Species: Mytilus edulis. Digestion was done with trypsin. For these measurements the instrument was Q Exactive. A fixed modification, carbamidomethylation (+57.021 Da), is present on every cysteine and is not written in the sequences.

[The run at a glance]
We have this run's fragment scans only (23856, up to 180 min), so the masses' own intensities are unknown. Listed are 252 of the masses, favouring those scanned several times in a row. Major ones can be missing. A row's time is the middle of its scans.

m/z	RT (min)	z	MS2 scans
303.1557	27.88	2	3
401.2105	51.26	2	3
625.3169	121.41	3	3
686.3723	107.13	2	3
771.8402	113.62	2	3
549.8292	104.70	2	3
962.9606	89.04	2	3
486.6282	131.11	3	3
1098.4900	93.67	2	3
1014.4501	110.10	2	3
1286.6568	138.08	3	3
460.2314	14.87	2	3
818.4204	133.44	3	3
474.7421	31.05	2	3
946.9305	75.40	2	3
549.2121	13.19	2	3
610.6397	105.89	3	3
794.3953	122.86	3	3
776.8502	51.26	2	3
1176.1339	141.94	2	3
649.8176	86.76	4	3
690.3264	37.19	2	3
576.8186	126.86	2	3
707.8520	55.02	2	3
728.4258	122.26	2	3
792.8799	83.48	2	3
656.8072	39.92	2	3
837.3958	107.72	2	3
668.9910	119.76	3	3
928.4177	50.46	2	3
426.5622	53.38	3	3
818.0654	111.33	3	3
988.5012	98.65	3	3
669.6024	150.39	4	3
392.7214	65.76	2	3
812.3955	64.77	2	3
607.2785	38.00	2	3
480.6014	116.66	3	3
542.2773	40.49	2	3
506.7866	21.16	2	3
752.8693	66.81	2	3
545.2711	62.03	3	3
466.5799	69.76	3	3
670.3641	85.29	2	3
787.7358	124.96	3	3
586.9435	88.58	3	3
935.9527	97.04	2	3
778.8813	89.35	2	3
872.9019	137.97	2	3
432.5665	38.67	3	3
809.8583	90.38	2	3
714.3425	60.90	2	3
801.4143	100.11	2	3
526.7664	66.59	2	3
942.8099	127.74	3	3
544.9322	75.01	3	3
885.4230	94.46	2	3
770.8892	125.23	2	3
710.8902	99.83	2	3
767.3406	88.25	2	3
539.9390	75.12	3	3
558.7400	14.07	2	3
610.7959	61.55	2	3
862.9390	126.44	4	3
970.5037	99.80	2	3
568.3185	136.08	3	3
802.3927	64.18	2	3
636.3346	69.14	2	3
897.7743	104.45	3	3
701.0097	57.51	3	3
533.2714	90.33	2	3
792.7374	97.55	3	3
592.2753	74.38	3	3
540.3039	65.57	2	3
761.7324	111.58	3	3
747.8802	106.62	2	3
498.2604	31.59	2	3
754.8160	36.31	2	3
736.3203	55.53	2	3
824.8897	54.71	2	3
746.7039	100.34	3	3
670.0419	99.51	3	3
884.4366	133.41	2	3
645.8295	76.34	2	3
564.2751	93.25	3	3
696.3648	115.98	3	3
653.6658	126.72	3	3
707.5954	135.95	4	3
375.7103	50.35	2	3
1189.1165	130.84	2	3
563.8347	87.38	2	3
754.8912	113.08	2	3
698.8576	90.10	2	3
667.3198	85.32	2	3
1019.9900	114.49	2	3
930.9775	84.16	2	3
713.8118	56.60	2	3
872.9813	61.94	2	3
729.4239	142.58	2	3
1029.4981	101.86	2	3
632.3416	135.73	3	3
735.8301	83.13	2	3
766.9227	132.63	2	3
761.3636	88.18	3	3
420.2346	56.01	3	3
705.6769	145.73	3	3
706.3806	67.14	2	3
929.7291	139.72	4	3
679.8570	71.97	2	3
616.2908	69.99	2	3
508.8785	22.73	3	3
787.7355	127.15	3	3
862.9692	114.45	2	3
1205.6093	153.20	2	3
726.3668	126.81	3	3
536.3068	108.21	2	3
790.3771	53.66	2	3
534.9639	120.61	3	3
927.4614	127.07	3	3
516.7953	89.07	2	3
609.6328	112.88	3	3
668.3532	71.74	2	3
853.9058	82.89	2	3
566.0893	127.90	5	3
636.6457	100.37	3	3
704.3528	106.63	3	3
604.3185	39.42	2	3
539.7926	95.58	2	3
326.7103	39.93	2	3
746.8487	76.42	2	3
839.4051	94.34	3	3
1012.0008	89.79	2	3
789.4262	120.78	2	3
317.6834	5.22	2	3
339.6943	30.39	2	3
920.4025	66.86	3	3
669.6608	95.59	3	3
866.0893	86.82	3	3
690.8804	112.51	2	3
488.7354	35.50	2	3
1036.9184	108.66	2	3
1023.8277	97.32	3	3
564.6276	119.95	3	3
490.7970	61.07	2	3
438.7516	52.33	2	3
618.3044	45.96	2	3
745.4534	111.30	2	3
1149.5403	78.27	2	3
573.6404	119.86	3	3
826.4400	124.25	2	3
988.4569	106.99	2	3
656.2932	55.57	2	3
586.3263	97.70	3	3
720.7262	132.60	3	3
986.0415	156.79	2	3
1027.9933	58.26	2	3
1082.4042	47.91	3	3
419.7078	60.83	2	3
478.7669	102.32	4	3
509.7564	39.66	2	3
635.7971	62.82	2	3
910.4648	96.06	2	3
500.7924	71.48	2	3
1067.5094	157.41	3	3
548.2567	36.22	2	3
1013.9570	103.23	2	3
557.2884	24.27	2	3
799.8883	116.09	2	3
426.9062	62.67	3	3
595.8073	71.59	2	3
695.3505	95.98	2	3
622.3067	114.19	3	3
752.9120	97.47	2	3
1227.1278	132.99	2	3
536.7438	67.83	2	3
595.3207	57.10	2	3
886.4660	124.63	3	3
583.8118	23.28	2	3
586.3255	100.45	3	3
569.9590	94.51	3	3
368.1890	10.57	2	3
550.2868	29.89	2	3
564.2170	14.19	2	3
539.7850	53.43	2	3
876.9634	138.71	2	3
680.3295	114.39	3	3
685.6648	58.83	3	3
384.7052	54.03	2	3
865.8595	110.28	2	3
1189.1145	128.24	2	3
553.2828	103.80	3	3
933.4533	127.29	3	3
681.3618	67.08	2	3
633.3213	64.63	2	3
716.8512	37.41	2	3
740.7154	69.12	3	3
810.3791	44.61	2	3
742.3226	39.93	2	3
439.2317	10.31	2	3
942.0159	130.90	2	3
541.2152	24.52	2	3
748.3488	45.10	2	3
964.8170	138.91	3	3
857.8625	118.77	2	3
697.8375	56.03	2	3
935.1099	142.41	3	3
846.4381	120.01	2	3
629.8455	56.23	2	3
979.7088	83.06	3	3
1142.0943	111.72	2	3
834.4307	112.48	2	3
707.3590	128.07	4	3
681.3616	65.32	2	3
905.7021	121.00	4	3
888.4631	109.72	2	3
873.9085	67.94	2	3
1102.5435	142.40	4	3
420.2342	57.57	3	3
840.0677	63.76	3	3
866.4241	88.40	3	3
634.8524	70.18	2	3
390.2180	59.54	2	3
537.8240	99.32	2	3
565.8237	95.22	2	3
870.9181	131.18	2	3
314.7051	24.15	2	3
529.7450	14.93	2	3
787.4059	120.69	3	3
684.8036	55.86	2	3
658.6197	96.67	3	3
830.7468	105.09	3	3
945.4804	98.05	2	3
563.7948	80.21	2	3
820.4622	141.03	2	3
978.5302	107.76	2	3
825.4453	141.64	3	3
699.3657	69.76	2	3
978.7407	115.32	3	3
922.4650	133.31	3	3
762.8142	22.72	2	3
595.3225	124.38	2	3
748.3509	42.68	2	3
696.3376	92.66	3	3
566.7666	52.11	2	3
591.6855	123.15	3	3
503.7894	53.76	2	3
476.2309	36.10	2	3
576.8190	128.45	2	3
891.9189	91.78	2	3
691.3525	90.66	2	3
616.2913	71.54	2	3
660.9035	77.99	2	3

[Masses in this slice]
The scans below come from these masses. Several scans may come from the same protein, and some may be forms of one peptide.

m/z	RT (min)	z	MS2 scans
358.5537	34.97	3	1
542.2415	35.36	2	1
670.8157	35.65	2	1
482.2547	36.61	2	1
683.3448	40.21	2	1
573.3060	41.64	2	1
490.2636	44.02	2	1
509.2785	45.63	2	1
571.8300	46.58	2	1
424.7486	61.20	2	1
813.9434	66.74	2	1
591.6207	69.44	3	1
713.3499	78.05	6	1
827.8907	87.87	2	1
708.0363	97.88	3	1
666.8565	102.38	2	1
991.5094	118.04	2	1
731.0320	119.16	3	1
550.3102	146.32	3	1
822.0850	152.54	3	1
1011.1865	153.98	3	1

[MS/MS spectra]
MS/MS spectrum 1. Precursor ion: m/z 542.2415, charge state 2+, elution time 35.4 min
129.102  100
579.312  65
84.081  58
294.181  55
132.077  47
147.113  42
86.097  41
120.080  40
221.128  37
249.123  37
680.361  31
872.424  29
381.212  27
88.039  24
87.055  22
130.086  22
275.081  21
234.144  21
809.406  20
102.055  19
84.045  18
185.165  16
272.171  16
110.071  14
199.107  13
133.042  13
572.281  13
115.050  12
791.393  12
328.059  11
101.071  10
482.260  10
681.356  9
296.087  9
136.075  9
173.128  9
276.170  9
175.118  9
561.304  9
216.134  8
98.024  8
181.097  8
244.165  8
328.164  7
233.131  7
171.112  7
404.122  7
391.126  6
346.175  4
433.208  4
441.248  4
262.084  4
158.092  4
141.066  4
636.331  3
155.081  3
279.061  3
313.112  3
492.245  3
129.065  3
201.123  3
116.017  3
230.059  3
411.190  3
What each peak is: 129.10 y1-H2O+ | 579.31 y5+ | 84.08 immonium K-NH3 | 147.11 y1+ | 120.08 immonium F | 680.36 y6+ | 381.21 y3+ | 87.06 a1+ | 130.09 y1-NH3+ | 275.08 b2+ | 234.14 y2+ | 809.41 y7+ | 102.06 immonium E | 84.05 immonium E-H2O | 133.04 immonium C(cam) | 791.39 y7-H2O+ | 482.26 y4+ | 561.30 y5-H2O+ | 216.13 y2-H2O+ | 328.16 int PTF-H2O | 404.12 b3+ | 391.13 int CET | 346.18 int PTF | 433.21 int PTFS
Assignment: NCETPTFSK
Certainty: confident

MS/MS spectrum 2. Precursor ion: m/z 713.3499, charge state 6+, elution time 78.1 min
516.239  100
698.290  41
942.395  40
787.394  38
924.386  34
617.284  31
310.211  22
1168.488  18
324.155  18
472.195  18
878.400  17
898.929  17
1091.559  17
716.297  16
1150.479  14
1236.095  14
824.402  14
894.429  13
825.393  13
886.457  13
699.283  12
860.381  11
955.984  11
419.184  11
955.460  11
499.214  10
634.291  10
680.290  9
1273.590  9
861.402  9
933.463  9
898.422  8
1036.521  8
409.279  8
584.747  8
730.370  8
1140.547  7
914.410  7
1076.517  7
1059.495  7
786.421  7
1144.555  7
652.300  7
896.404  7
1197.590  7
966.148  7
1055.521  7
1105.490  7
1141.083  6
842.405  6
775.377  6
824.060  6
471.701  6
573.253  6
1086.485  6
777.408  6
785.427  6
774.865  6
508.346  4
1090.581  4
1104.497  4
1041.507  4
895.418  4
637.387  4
What each peak is: no ion series assigned
Assignment: no peptide assigned

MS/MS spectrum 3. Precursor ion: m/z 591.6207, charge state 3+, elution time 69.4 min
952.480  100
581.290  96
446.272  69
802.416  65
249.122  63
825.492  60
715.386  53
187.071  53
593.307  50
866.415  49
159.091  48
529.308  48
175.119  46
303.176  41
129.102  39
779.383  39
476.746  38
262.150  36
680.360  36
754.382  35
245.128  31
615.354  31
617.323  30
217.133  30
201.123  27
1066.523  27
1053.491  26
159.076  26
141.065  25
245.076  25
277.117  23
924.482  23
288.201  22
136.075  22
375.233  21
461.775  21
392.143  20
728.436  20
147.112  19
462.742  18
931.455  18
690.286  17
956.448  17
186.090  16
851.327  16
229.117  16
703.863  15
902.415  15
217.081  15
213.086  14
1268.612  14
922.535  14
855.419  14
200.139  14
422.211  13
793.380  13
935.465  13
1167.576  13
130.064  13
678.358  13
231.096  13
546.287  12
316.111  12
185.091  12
What each peak is: 952.48 y8+ | 249.12 a2+ | 175.12 y1+ | 476.75 y8++ | 754.38 y6+ | 617.32 y5+ | 1066.52 y9+ | 277.12 b2+ | 288.20 y2+ | 392.14 b3+ | 1268.61 y11+ | 855.42 y7+ | 935.47 y8-NH3+ | 1167.58 y10+ | 546.29 y4+
Assignment: FEDLTTNPTHAEELR
Certainty: confident
Further peaks fit a co-eluting peptide: ADESWM[Oxidation]ALSR, 2+, precursor 591.27. Ions: 187.07 b2+ | 262.15 y2+ | 316.11 b3+ | 375.23 y3+ | 446.27 y4+ | 593.31 y5+ | 779.38 y6+ | 866.42 y7+

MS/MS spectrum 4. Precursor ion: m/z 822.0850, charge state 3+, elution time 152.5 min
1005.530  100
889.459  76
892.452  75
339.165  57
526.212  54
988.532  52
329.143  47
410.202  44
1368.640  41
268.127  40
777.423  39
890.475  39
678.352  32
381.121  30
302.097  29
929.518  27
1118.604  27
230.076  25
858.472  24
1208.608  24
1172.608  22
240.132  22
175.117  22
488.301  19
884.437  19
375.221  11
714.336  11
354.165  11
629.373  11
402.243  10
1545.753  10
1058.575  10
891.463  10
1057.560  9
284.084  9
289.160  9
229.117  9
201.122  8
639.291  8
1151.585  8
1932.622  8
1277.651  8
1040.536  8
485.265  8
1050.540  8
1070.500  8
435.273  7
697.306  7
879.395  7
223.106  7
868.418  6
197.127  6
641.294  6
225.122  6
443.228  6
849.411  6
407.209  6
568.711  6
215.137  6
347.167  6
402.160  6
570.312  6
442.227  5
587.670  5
What each peak is: 889.46 y8+ | 988.53 y9+ | 329.14 b3+ | 1368.64 y12+ | 381.12 int CGY | 230.08 b2+ | 1208.61 y11+ | 488.30 y4+ | 884.44 b9+ | 375.22 y3+ | 714.34 b7+ | 1151.59 y10+ | 697.31 b7-NH3+ | 402.16 int GSQE | 442.23 b4+
Assignment: NDVLSNAVALVCGYVGSQELLDK
Certainty: confident

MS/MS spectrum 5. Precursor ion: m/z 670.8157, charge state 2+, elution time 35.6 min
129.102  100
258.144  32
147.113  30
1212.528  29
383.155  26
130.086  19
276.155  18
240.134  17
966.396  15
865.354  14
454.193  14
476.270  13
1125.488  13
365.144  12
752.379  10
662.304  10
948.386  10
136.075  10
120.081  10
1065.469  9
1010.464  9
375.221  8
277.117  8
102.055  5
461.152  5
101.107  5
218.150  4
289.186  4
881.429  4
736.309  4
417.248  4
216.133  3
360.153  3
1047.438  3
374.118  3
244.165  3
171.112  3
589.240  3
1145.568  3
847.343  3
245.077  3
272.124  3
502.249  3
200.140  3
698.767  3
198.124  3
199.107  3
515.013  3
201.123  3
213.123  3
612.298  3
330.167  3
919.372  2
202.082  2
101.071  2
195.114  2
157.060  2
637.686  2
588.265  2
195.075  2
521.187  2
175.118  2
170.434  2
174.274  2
What each peak is: 129.10 y1-H2O+ | 258.14 y2-H2O+ | 147.11 y1+ | 1212.53 y10+ | 130.09 y1-NH3+ | 276.16 y2+ | 966.40 b8+ | 865.35 b7+ | 476.27 y4+ | 1125.49 y9+ | 752.38 y6+ | 662.30 precursor-NH3++ | 948.39 b8-H2O+ | 120.08 immonium F | 1065.47 b9+ | 1010.46 y8+ | 375.22 y3+ | 277.12 int EF | 102.06 immonium E | 461.15 int SDEE | 101.11 a1+ | 881.43 y7+ | 736.31 b6+ | 216.13 b2+ | 360.15 b6-NH3++ | 374.12 int DEE | 589.24 b5+ | 847.34 b7-H2O+ | 245.08 int DE | 198.12 b2-H2O+ | 199.11 b2-NH3+ | 201.12 int TV | 330.17 int ETV | 521.19 int DEEF
Assignment: KSDEEFETVEK
Certainty: confident

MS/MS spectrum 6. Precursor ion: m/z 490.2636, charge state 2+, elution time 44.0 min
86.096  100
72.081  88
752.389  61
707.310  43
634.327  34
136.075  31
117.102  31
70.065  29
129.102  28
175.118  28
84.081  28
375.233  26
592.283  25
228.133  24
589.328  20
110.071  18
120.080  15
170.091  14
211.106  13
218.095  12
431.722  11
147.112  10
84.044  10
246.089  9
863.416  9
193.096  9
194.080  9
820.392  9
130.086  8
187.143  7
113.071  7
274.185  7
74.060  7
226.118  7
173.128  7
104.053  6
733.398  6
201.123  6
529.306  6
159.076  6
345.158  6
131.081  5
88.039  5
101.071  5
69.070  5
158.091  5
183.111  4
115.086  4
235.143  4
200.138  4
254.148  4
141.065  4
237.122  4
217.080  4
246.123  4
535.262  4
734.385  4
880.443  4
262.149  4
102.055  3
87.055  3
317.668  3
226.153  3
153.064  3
What each peak is: 72.08 immonium V | 752.39 y6+ | 136.08 immonium Y | 175.12 y1+ | 375.23 y3+ | 228.13 b2+ | 589.33 y5+ | 211.11 b2-NH3+ | 431.72 y7-H2O++ | 84.04 immonium Q-NH3 | 863.42 y7-NH3+ | 274.19 y2+ | 74.06 immonium T | 88.04 immonium D | 101.07 immonium Q | 158.09 y1-NH3+ | 200.14 a2+ | 237.12 y4-NH3++ | 734.39 y6-H2O+ | 880.44 y7+
Assignment: VQYVDTVR
Certainty: confident
Further peaks fit a co-eluting peptide: GTIDGCLSR, 2+, precursor 489.74. Ions: 159.08 b2+ | 262.15 y2+ | 535.26 y4+ | 592.28 y5+ | 707.31 y6+ | 820.39 y7+

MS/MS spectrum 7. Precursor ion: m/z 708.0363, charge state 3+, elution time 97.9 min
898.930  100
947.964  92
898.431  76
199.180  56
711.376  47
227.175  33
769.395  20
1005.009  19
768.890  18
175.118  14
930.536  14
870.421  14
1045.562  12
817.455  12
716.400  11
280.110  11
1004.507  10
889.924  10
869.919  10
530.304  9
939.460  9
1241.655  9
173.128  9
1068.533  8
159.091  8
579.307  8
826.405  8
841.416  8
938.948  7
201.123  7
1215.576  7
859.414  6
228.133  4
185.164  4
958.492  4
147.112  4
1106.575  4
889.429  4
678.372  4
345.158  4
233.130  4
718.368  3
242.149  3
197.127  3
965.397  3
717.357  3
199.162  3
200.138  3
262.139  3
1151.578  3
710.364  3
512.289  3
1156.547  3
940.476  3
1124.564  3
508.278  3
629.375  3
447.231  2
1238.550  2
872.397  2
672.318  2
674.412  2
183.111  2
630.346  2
What each peak is: no ion series assigned
Assignment: no confident match

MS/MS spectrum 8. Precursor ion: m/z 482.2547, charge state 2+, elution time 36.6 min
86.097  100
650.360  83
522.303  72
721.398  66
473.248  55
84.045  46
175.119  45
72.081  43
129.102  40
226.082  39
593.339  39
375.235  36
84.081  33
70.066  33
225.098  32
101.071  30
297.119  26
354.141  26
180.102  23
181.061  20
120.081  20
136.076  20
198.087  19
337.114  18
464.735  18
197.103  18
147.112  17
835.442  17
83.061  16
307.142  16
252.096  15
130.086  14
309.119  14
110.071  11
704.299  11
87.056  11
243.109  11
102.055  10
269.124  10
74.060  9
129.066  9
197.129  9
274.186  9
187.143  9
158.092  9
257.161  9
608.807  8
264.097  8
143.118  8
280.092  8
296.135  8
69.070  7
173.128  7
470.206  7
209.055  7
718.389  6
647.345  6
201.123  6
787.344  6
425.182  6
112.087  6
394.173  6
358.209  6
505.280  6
What each peak is: 650.36 y6+ | 522.30 y4+ | 721.40 y7+ | 473.25 precursor-H2O++ | 84.05 immonium Q-NH3 | 175.12 y1+ | 72.08 immonium V | 226.08 b2-NH3+ | 593.34 y5+ | 375.24 y3+ | 225.10 b2-H2O+ | 101.07 a1+ | 297.12 b3-NH3+ | 354.14 b4-NH3+ | 120.08 immonium F | 835.44 y8+ | 87.06 immonium N | 243.11 b2+ | 74.06 immonium T | 129.07 int AG | 274.19 y2+ | 158.09 y1-NH3+ | 257.16 y2-NH3+ | 296.14 b3-H2O+ | 173.13 int TV-CO | 201.12 int TV | 425.18 b5-NH3+ | 112.09 immonium R-NH3 | 358.21 y3-NH3+ | 505.28 y4-NH3+
Assignment: QNAGAFTVR
Certainty: confident

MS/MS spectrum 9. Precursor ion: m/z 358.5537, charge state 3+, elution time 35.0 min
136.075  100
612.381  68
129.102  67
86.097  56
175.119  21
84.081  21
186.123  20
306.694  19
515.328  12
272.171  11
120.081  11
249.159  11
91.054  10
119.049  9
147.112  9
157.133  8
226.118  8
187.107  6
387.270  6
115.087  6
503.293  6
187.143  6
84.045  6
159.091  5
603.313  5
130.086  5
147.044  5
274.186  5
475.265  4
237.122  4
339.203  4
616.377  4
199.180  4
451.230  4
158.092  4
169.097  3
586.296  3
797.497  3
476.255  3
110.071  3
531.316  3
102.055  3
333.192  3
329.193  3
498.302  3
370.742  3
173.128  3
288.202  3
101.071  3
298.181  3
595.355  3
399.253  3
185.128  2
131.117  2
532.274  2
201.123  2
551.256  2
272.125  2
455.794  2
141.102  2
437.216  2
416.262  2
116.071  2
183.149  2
What each peak is: 136.08 immonium Y | 612.38 y5+ | 86.10 immonium L/I | 175.12 y1+ | 84.08 immonium K-NH3 | 186.12 int GK | 306.69 y5++ | 515.33 y4+ | 249.16 a2+ | 226.12 int PQ | 387.27 y3+ | 84.05 immonium Q-NH3 | 274.19 y2+ | 339.20 int PQI | 158.09 y1-NH3+ | 797.50 y7+ | 498.30 y4-NH3+ | 370.74 y6++ | 101.07 immonium Q | 298.18 y5-NH3++ | 595.36 y5-NH3+ | 399.25 y7++ | 455.79 y8++
Assignment: YLGKPQIVR
Certainty: confident

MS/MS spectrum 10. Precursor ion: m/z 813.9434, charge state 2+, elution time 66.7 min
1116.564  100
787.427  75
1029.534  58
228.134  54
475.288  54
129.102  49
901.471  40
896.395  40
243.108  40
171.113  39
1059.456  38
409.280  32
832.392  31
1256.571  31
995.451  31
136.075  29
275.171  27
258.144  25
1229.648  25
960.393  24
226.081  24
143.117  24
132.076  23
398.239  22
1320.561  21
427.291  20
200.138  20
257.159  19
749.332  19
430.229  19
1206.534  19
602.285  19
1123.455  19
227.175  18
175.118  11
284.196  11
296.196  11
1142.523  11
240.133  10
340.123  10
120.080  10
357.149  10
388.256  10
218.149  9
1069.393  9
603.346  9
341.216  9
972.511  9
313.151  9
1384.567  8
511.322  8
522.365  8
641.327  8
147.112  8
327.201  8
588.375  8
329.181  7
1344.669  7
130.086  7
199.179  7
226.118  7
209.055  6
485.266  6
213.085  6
What each peak is: 1116.56 y11+ | 787.43 y7+ | 1029.53 y10+ | 475.29 y4+ | 129.10 y1-H2O+ | 901.47 y8+ | 243.11 int GAN | 171.11 b2+ | 275.17 y2+ | 258.14 y2-NH3+ | 1229.65 y12+ | 143.12 a2+ | 398.24 b4+ | 257.16 y2-H2O+ | 284.20 b3+ | 603.35 y5+ | 341.22 int LNL | 972.51 y9+ | 313.15 int PSQ | 511.32 b5+ | 641.33 int PSQTVQ | 147.11 y1+ | 327.20 int VLN | 329.18 int QTV | 130.09 y1-NH3+
Assignment: AVLNLSGANPSQTVQK
Certainty: confident

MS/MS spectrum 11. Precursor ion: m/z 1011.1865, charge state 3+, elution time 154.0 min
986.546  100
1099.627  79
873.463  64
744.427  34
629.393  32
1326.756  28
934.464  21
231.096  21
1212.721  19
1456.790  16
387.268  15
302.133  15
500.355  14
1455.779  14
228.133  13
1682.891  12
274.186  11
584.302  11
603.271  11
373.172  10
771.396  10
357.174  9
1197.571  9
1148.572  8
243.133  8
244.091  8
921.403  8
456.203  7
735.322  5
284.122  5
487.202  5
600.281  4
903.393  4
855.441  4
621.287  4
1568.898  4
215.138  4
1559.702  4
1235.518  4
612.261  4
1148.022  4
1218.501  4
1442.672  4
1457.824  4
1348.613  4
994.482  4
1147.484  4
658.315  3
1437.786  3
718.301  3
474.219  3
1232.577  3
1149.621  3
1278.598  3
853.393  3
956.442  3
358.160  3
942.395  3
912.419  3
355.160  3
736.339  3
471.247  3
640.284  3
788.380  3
What each peak is: 986.55 y8+ | 1099.63 y9+ | 873.46 y7+ | 744.43 y6+ | 629.39 y5+ | 1326.76 y11+ | 231.10 b2+ | 1212.72 y10+ | 1456.79 y12+ isotope | 387.27 y3+ | 302.13 b3+ | 500.36 y4+ | 1455.78 y12+ | 228.13 int LN | 274.19 y2+ | 603.27 b6-H2O+ | 373.17 b4+ | 357.17 int NLE | 243.13 int LE | 244.09 int QD | 921.40 b8+ | 456.20 b5-H2O+ | 735.32 b7+ | 284.12 b3-H2O+ | 487.20 int LEDE | 903.39 b8-H2O+ | 855.44 y7-H2O+ | 621.29 b6+ | 1568.90 y13+ | 215.14 int LE-CO | 1235.52 b11+ | 1218.50 b11-NH3+ | 1348.61 b12+ | 1147.48 b10-NH3+ | 1437.79 y12-H2O+ | 718.30 b7-NH3+ | 474.22 b5+ | 358.16 int LED | 355.16 b4-H2O+
Assignment: TEAATFNWQDALNLENLLLEDEILVR selected as M+1
Certainty: probable

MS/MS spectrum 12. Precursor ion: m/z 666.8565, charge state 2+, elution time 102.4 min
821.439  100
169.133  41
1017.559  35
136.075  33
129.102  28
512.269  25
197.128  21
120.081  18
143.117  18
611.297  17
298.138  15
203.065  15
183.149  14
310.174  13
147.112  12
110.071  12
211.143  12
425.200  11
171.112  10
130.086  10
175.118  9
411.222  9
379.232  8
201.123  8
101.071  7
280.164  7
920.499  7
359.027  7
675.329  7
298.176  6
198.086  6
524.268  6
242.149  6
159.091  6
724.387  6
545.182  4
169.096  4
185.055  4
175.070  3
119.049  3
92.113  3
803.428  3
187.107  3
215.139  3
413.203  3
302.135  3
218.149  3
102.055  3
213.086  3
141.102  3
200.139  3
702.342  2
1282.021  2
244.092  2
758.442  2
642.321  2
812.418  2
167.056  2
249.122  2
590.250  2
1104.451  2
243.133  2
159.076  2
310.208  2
What each peak is: 821.44 y7+ | 169.13 int PV-CO | 1017.56 y9+ | 136.08 immonium Y | 129.10 y1-H2O+ | 512.27 b5+ | 197.13 int PV | 611.30 y5+ | 298.14 b3-H2O+ | 203.07 b2+ | 183.15 int LP-CO | 310.17 y2+ | 147.11 y1+ | 211.14 int LP | 425.20 y3+ | 130.09 y1-NH3+ | 411.22 y7++ | 201.12 int SL | 280.16 int SLP-H2O | 920.50 y8+ | 675.33 int PLSVDY | 298.18 int SLP | 524.27 y4+ | 724.39 y6+ | 169.10 int SV-H2O | 185.06 b2-H2O+ | 175.07 a2+ | 803.43 y7-H2O+ | 187.11 int SV | 413.20 b4+ | 302.14 int SVD
Assignment: DSLPVPLSVDYK
Certainty: confident

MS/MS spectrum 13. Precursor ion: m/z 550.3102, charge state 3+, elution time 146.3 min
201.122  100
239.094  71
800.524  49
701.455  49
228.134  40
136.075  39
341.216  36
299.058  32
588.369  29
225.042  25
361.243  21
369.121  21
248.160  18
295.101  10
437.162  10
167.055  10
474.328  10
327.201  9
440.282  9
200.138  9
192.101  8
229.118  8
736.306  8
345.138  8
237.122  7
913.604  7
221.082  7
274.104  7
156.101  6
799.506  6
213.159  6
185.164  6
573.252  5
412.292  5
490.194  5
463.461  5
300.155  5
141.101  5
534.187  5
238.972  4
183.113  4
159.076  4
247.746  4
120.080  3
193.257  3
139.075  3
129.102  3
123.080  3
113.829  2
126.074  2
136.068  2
What each peak is: 201.12 a2+ | 800.52 y7+ | 701.46 y6+ | 228.13 int LN | 136.08 immonium Y | 341.22 int LNL | 588.37 y5+ | 361.24 y3+ | 248.16 y2+ | 437.16 int YTGD | 474.33 y4+ | 327.20 int VLN | 440.28 int IVLN | 200.14 int LN-CO | 229.12 b2+ | 736.31 b7+ | 345.14 int TGDA | 913.60 y8+ | 274.10 int TGD | 213.16 int IV | 185.16 int IV-CO | 300.16 int DAI | 159.08 int TG | 129.10 y1-H2O+
Assignment: DIYTGDAIVLNLITK
Certainty: confident

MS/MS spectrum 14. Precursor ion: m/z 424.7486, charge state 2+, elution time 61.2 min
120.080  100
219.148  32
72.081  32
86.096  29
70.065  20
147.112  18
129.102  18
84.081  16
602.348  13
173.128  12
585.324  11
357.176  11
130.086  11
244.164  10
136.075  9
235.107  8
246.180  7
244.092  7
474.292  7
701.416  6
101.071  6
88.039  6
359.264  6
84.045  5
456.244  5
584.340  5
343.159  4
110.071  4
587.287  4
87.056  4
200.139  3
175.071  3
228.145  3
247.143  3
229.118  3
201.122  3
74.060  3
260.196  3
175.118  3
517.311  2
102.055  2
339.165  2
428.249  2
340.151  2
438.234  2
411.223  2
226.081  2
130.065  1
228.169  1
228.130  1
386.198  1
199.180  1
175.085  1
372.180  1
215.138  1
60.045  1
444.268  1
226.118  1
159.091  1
What each peak is: 120.08 immonium F | 219.15 a2+ | 72.08 immonium V | 86.10 immonium L/I | 147.11 y1+ | 129.10 y1-H2O+ | 84.08 immonium K-NH3 | 602.35 y5+ | 585.32 y5-NH3+ | 357.18 int QDL | 130.09 y1-NH3+ | 246.18 y2+ | 244.09 int QD | 474.29 y4+ | 701.42 y6+ | 101.07 immonium Q | 88.04 immonium D | 359.26 y3+ | 84.05 immonium Q-NH3 | 456.24 int VQDL | 584.34 y5-H2O+ | 343.16 int VQD | 247.14 b2+ | 229.12 int DL | 201.12 int DL-CO | 228.17 y2-H2O+
Assignment: FVQDLVK
Certainty: confident

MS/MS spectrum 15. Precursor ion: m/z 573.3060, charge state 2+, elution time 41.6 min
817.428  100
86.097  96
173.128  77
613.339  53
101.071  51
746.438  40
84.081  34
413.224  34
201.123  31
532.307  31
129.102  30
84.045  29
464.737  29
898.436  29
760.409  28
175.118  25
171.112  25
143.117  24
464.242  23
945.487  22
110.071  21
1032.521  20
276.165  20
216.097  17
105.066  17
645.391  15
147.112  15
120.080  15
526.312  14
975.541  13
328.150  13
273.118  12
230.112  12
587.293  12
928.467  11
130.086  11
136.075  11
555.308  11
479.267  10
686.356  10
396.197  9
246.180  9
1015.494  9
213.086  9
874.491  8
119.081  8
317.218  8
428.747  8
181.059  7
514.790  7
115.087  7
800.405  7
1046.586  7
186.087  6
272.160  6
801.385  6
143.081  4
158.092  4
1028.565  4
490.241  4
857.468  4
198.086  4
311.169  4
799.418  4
What each peak is: 817.43 y7+ | 86.10 immonium L/I | 173.13 a2+ | 613.34 y5+ | 101.07 immonium Q | 413.22 y3+ | 201.12 b2+ | 84.05 immonium Q-NH3 | 464.74 y8-NH3++ | 760.41 y6+ | 175.12 y1+ | 464.24 y8-H2O++ | 945.49 y8+ | 110.07 immonium H | 1032.52 y9+ | 276.17 y2+ | 216.10 int SQ | 120.08 immonium F | 526.31 y4+ | 273.12 int SQG | 928.47 y8-NH3+ | 396.20 y3-NH3+ | 1015.49 y9-NH3+ | 800.41 y7-NH3+ | 186.09 int QG | 158.09 y1-NH3+ | 198.09 int SQ-H2O | 311.17 b3-H2O+ | 799.42 y7-H2O+
Assignment: LSQGFSIHTR
Certainty: confident

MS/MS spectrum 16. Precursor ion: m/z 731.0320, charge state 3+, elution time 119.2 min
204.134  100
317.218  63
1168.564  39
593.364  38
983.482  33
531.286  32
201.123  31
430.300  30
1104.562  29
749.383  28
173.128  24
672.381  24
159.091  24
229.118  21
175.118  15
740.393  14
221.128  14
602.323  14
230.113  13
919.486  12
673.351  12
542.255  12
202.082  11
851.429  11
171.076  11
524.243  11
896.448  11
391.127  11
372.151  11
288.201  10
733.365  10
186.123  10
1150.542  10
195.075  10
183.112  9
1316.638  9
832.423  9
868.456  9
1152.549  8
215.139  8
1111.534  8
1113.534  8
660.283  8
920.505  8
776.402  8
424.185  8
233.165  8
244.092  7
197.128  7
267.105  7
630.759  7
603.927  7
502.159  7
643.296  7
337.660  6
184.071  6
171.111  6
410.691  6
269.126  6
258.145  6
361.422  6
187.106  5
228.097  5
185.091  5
What each peak is: 204.13 y2+ | 317.22 y3+ | 593.36 y5+ | 430.30 y4+ | 673.35 b8+ | 542.26 b7-H2O+ | 202.08 b3+ | 372.15 b5-H2O+ | 186.12 y2-H2O+ | 184.07 b3-H2O+ | 258.15 int SGL | 187.11 y2-NH3+
Assignment: GGSTSGLLTTYGQDQMYLLGK selected as M+1
Certainty: probable

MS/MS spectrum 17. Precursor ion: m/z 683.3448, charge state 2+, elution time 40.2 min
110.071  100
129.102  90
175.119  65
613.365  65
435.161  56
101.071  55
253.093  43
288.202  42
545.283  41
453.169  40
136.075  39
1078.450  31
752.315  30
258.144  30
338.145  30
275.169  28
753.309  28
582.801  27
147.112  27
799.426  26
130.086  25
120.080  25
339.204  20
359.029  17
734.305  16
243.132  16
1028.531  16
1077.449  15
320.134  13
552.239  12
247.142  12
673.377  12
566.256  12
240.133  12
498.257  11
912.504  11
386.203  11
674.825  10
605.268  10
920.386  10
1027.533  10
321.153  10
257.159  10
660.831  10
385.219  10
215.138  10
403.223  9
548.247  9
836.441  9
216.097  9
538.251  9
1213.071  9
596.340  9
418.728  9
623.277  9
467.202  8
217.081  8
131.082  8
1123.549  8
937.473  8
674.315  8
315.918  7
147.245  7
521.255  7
What each peak is: 110.07 immonium H | 129.10 y1-H2O+ | 613.37 y5+ | 435.16 b4-H2O+ | 101.07 immonium Q | 253.09 int HD | 453.17 b4+ | 752.32 b7+ | 258.14 y2-NH3+ | 338.15 b3+ | 275.17 y2+ | 582.80 y10++ | 147.11 y1+ | 799.43 y7+ | 130.09 y1-NH3+ | 734.31 b7-H2O+ | 1028.53 y9+ isotope | 320.13 b3-H2O+ | 566.26 b5+ | 912.50 y8+ | 386.20 y3-NH3+ | 605.27 b6-H2O+ | 1027.53 y9+ | 257.16 y2-H2O+ | 385.22 y3-H2O+ | 403.22 y3+ | 548.25 b5-H2O+ | 596.34 y5-NH3+ | 623.28 b6+ | 674.32 precursor-NH3++
Assignment: EAHDIGEPLQQK selected as M+1
Certainty: confident

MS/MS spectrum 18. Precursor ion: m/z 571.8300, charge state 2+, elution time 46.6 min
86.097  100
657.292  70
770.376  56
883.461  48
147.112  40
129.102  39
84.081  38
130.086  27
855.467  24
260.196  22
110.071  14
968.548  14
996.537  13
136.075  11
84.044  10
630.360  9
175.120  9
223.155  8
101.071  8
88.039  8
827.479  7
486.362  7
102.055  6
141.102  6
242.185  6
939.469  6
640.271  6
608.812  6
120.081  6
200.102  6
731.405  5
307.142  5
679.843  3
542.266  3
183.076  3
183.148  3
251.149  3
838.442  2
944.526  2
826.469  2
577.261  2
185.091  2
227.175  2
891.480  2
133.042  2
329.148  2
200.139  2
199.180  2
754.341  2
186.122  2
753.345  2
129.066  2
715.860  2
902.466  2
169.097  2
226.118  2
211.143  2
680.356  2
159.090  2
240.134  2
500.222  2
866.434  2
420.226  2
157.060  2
What each peak is: 86.10 immonium L/I | 657.29 b6+ | 770.38 b7+ | 883.46 b8+ | 147.11 y1+ | 129.10 y1-H2O+ | 84.08 immonium K-NH3 | 130.09 y1-NH3+ | 855.47 a8+ | 260.20 y2+ | 968.55 a9+ | 996.54 b9+ | 84.04 immonium E-H2O | 88.04 immonium D | 486.36 y4+ | 102.06 immonium E | 242.19 y2-H2O+ | 640.27 b6-NH3+ | 542.27 b5+ | 227.18 int LL | 329.15 b6++ | 199.18 int LL-CO | 753.35 b7-NH3+ | 866.43 b8-NH3+
Assignment: RAENADLLLK
Certainty: confident

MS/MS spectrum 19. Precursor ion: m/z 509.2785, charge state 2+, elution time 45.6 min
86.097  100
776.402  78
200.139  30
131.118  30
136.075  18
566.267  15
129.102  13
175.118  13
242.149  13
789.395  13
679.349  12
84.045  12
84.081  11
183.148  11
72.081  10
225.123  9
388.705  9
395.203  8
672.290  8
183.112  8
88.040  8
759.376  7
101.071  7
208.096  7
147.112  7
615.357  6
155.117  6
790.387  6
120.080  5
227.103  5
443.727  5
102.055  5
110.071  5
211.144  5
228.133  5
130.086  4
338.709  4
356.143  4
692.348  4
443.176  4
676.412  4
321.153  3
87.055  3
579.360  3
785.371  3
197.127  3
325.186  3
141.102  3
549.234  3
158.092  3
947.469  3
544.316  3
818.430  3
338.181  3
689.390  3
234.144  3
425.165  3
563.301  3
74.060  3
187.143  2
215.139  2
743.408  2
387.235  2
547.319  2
What each peak is: 86.10 immonium L/I | 776.40 y6+ | 200.14 int LN-CO | 136.08 immonium Y | 566.27 y4+ | 175.12 y1+ | 242.15 b2+ | 679.35 y5+ | 84.05 immonium Q-NH3 | 183.15 int PL-CO | 225.12 b2-NH3+ | 388.71 y6++ | 759.38 y6-NH3+ | 101.07 immonium Q | 211.14 int PL | 228.13 int LN | 321.15 y2-NH3+ | 87.06 immonium N | 325.19 int PLN | 158.09 y1-NH3+ | 338.18 y2+
Assignment: LQPLNNYR
Certainty: confident

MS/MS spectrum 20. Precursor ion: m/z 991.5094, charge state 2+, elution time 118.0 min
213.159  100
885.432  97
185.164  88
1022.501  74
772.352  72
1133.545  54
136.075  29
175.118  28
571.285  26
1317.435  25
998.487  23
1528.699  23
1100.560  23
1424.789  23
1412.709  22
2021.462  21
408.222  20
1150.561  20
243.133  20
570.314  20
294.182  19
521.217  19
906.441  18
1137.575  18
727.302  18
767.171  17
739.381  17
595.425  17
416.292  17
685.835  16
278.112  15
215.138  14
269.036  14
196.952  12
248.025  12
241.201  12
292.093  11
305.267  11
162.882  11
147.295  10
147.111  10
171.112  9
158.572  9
What each peak is: 213.16 b2+ | 885.43 y7+ | 185.16 a2+ | 1022.50 y8+ | 772.35 y6+ | 1133.55 y9-NH3+ | 136.08 immonium Y | 571.29 y4+ | 1412.71 y11+ | 408.22 y3+ | 1150.56 y9+ | 243.13 int IE | 570.31 b5+ | 294.18 y2+ | 278.11 int NY | 215.14 int IE-CO | 147.11 y1+
Assignment: IVIEDYVQHLSNYNFK
Certainty: confident

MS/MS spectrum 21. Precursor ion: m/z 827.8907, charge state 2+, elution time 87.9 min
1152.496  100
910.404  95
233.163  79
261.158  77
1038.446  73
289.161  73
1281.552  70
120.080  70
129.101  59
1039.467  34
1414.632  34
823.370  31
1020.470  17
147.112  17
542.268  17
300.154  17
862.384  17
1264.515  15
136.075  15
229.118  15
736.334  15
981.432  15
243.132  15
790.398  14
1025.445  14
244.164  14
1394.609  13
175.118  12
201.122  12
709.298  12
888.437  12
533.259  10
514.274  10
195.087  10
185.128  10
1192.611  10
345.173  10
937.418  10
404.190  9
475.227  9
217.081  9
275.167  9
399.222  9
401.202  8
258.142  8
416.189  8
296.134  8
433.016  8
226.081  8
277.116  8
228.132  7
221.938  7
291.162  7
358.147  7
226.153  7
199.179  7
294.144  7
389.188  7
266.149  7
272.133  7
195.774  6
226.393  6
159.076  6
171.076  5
What each peak is: 1152.50 y11+ | 910.40 y8+ | 233.16 a2+ | 261.16 b2+ | 1038.45 y10+ | 289.16 y2+ | 1281.55 y12+ | 120.08 immonium F | 823.37 y7+ | 1264.52 y12-NH3+ | 736.33 y6+ | 981.43 y9+ | 243.13 int LE | 1394.61 y13+ | 175.12 y1+ | 404.19 y3+ | 475.23 y4+ | 272.13 y2-NH3+ | 159.08 int AS
Assignment: FLLENGASSNFADNR
Certainty: confident

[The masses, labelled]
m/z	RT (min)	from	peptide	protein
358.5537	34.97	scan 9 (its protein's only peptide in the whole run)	YLGKPQIVR	ACP6 (A0A8S3SM56) (rests on one peptide)
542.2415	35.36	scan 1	NCETPTFSK	prostaglandin-endoperoxide synthase (A0A8S3Q8R8)
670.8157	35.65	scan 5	KSDEEFETVEK	PARP (A0A8S3S6V7)
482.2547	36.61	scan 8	QNAGAFTVR	prostaglandin-endoperoxide synthase (A0A8S3Q8R8)
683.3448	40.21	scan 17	EAHDIGEPLQQK selected as M+1	Cation efflux protein cytoplasmic domain-containing protein (A0A8S3QX51)
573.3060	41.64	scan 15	LSQGFSIHTR	Proteasome subunit beta (A0A8S3QZD1)
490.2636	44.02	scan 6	VQYVDTVR	Cation efflux protein cytoplasmic domain-containing protein (A0A8S3QX51)
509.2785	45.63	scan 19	LQPLNNYR	prostaglandin-endoperoxide synthase (A0A8S3Q8R8)
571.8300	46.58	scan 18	RAENADLLLK	PARP (A0A8S3S6V7)
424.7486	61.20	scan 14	FVQDLVK	PARP (A0A8S3S6V7)
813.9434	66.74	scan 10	AVLNLSGANPSQTVQK	PARP (A0A8S3S6V7)
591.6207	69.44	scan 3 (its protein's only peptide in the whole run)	FEDLTTNPTHAEELR	Peroxidase (A0A8S3VDB9) (rests on one peptide)
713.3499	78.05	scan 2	unassigned	-
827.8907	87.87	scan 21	FLLENGASSNFADNR	PARP (A0A8S3S6V7)
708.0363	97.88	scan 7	unassigned	-
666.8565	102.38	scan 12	DSLPVPLSVDYK	PARP (A0A8S3S6V7)
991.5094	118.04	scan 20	IVIEDYVQHLSNYNFK	prostaglandin-endoperoxide synthase (A0A8S3Q8R8)
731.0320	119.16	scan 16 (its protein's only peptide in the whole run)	GGSTSGLLTTYGQDQMYLLGK selected as M+1	ACP6 (A0A8S3SM56) (rests on one peptide)
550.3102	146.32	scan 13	DIYTGDAIVLNLITK	Proteasome subunit beta (A0A8S3QZD1)
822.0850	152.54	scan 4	NDVLSNAVALVCGYVGSQELLDK	Cation efflux protein cytoplasmic domain-containing protein (A0A8S3QX51)
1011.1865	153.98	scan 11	TEAATFNWQDALNLENLLLEDEILVR selected as M+1	glutaryl-CoA dehydrogenase (ETF) (A0A8S3SK48)

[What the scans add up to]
- Scans 1, 8, 19 and 20: 4 peptides of prostaglandin-endoperoxide synthase (MEDL_6265, A0A8S3Q8R8). These scans cover residues 80-88, 329-344, 415-423 and 445-452 of its 585 residues.
- Scans 4, 6 and 17: 3 peptides of Cation efflux protein cytoplasmic domain-containing protein (MEDL_14891, A0A8S3QX51). These scans cover residues 239-261, 321-328 and 352-363 of its 392 residues.
- Scans 5, 10, 12, 14, 18 and 21: 6 peptides of PARP (MEDL_31155, A0A8S3S6V7). These scans cover residues 702-711, 1160-1175, 1759-1773, 1905-1915, 2009-2020 and 2185-2191 of its 2264 residues.
- Scans 9 and 16: 2 peptides of ACP6 (MEDL_33245, A0A8S3SM56). These scans cover residues 121-141 and 386-394 of its 459 residues.
- Scans 13 and 15: 2 peptides of Proteasome subunit beta (MEDL_14740, A0A8S3QZD1). These scans cover residues 49-58 and 206-220 of its 233 residues.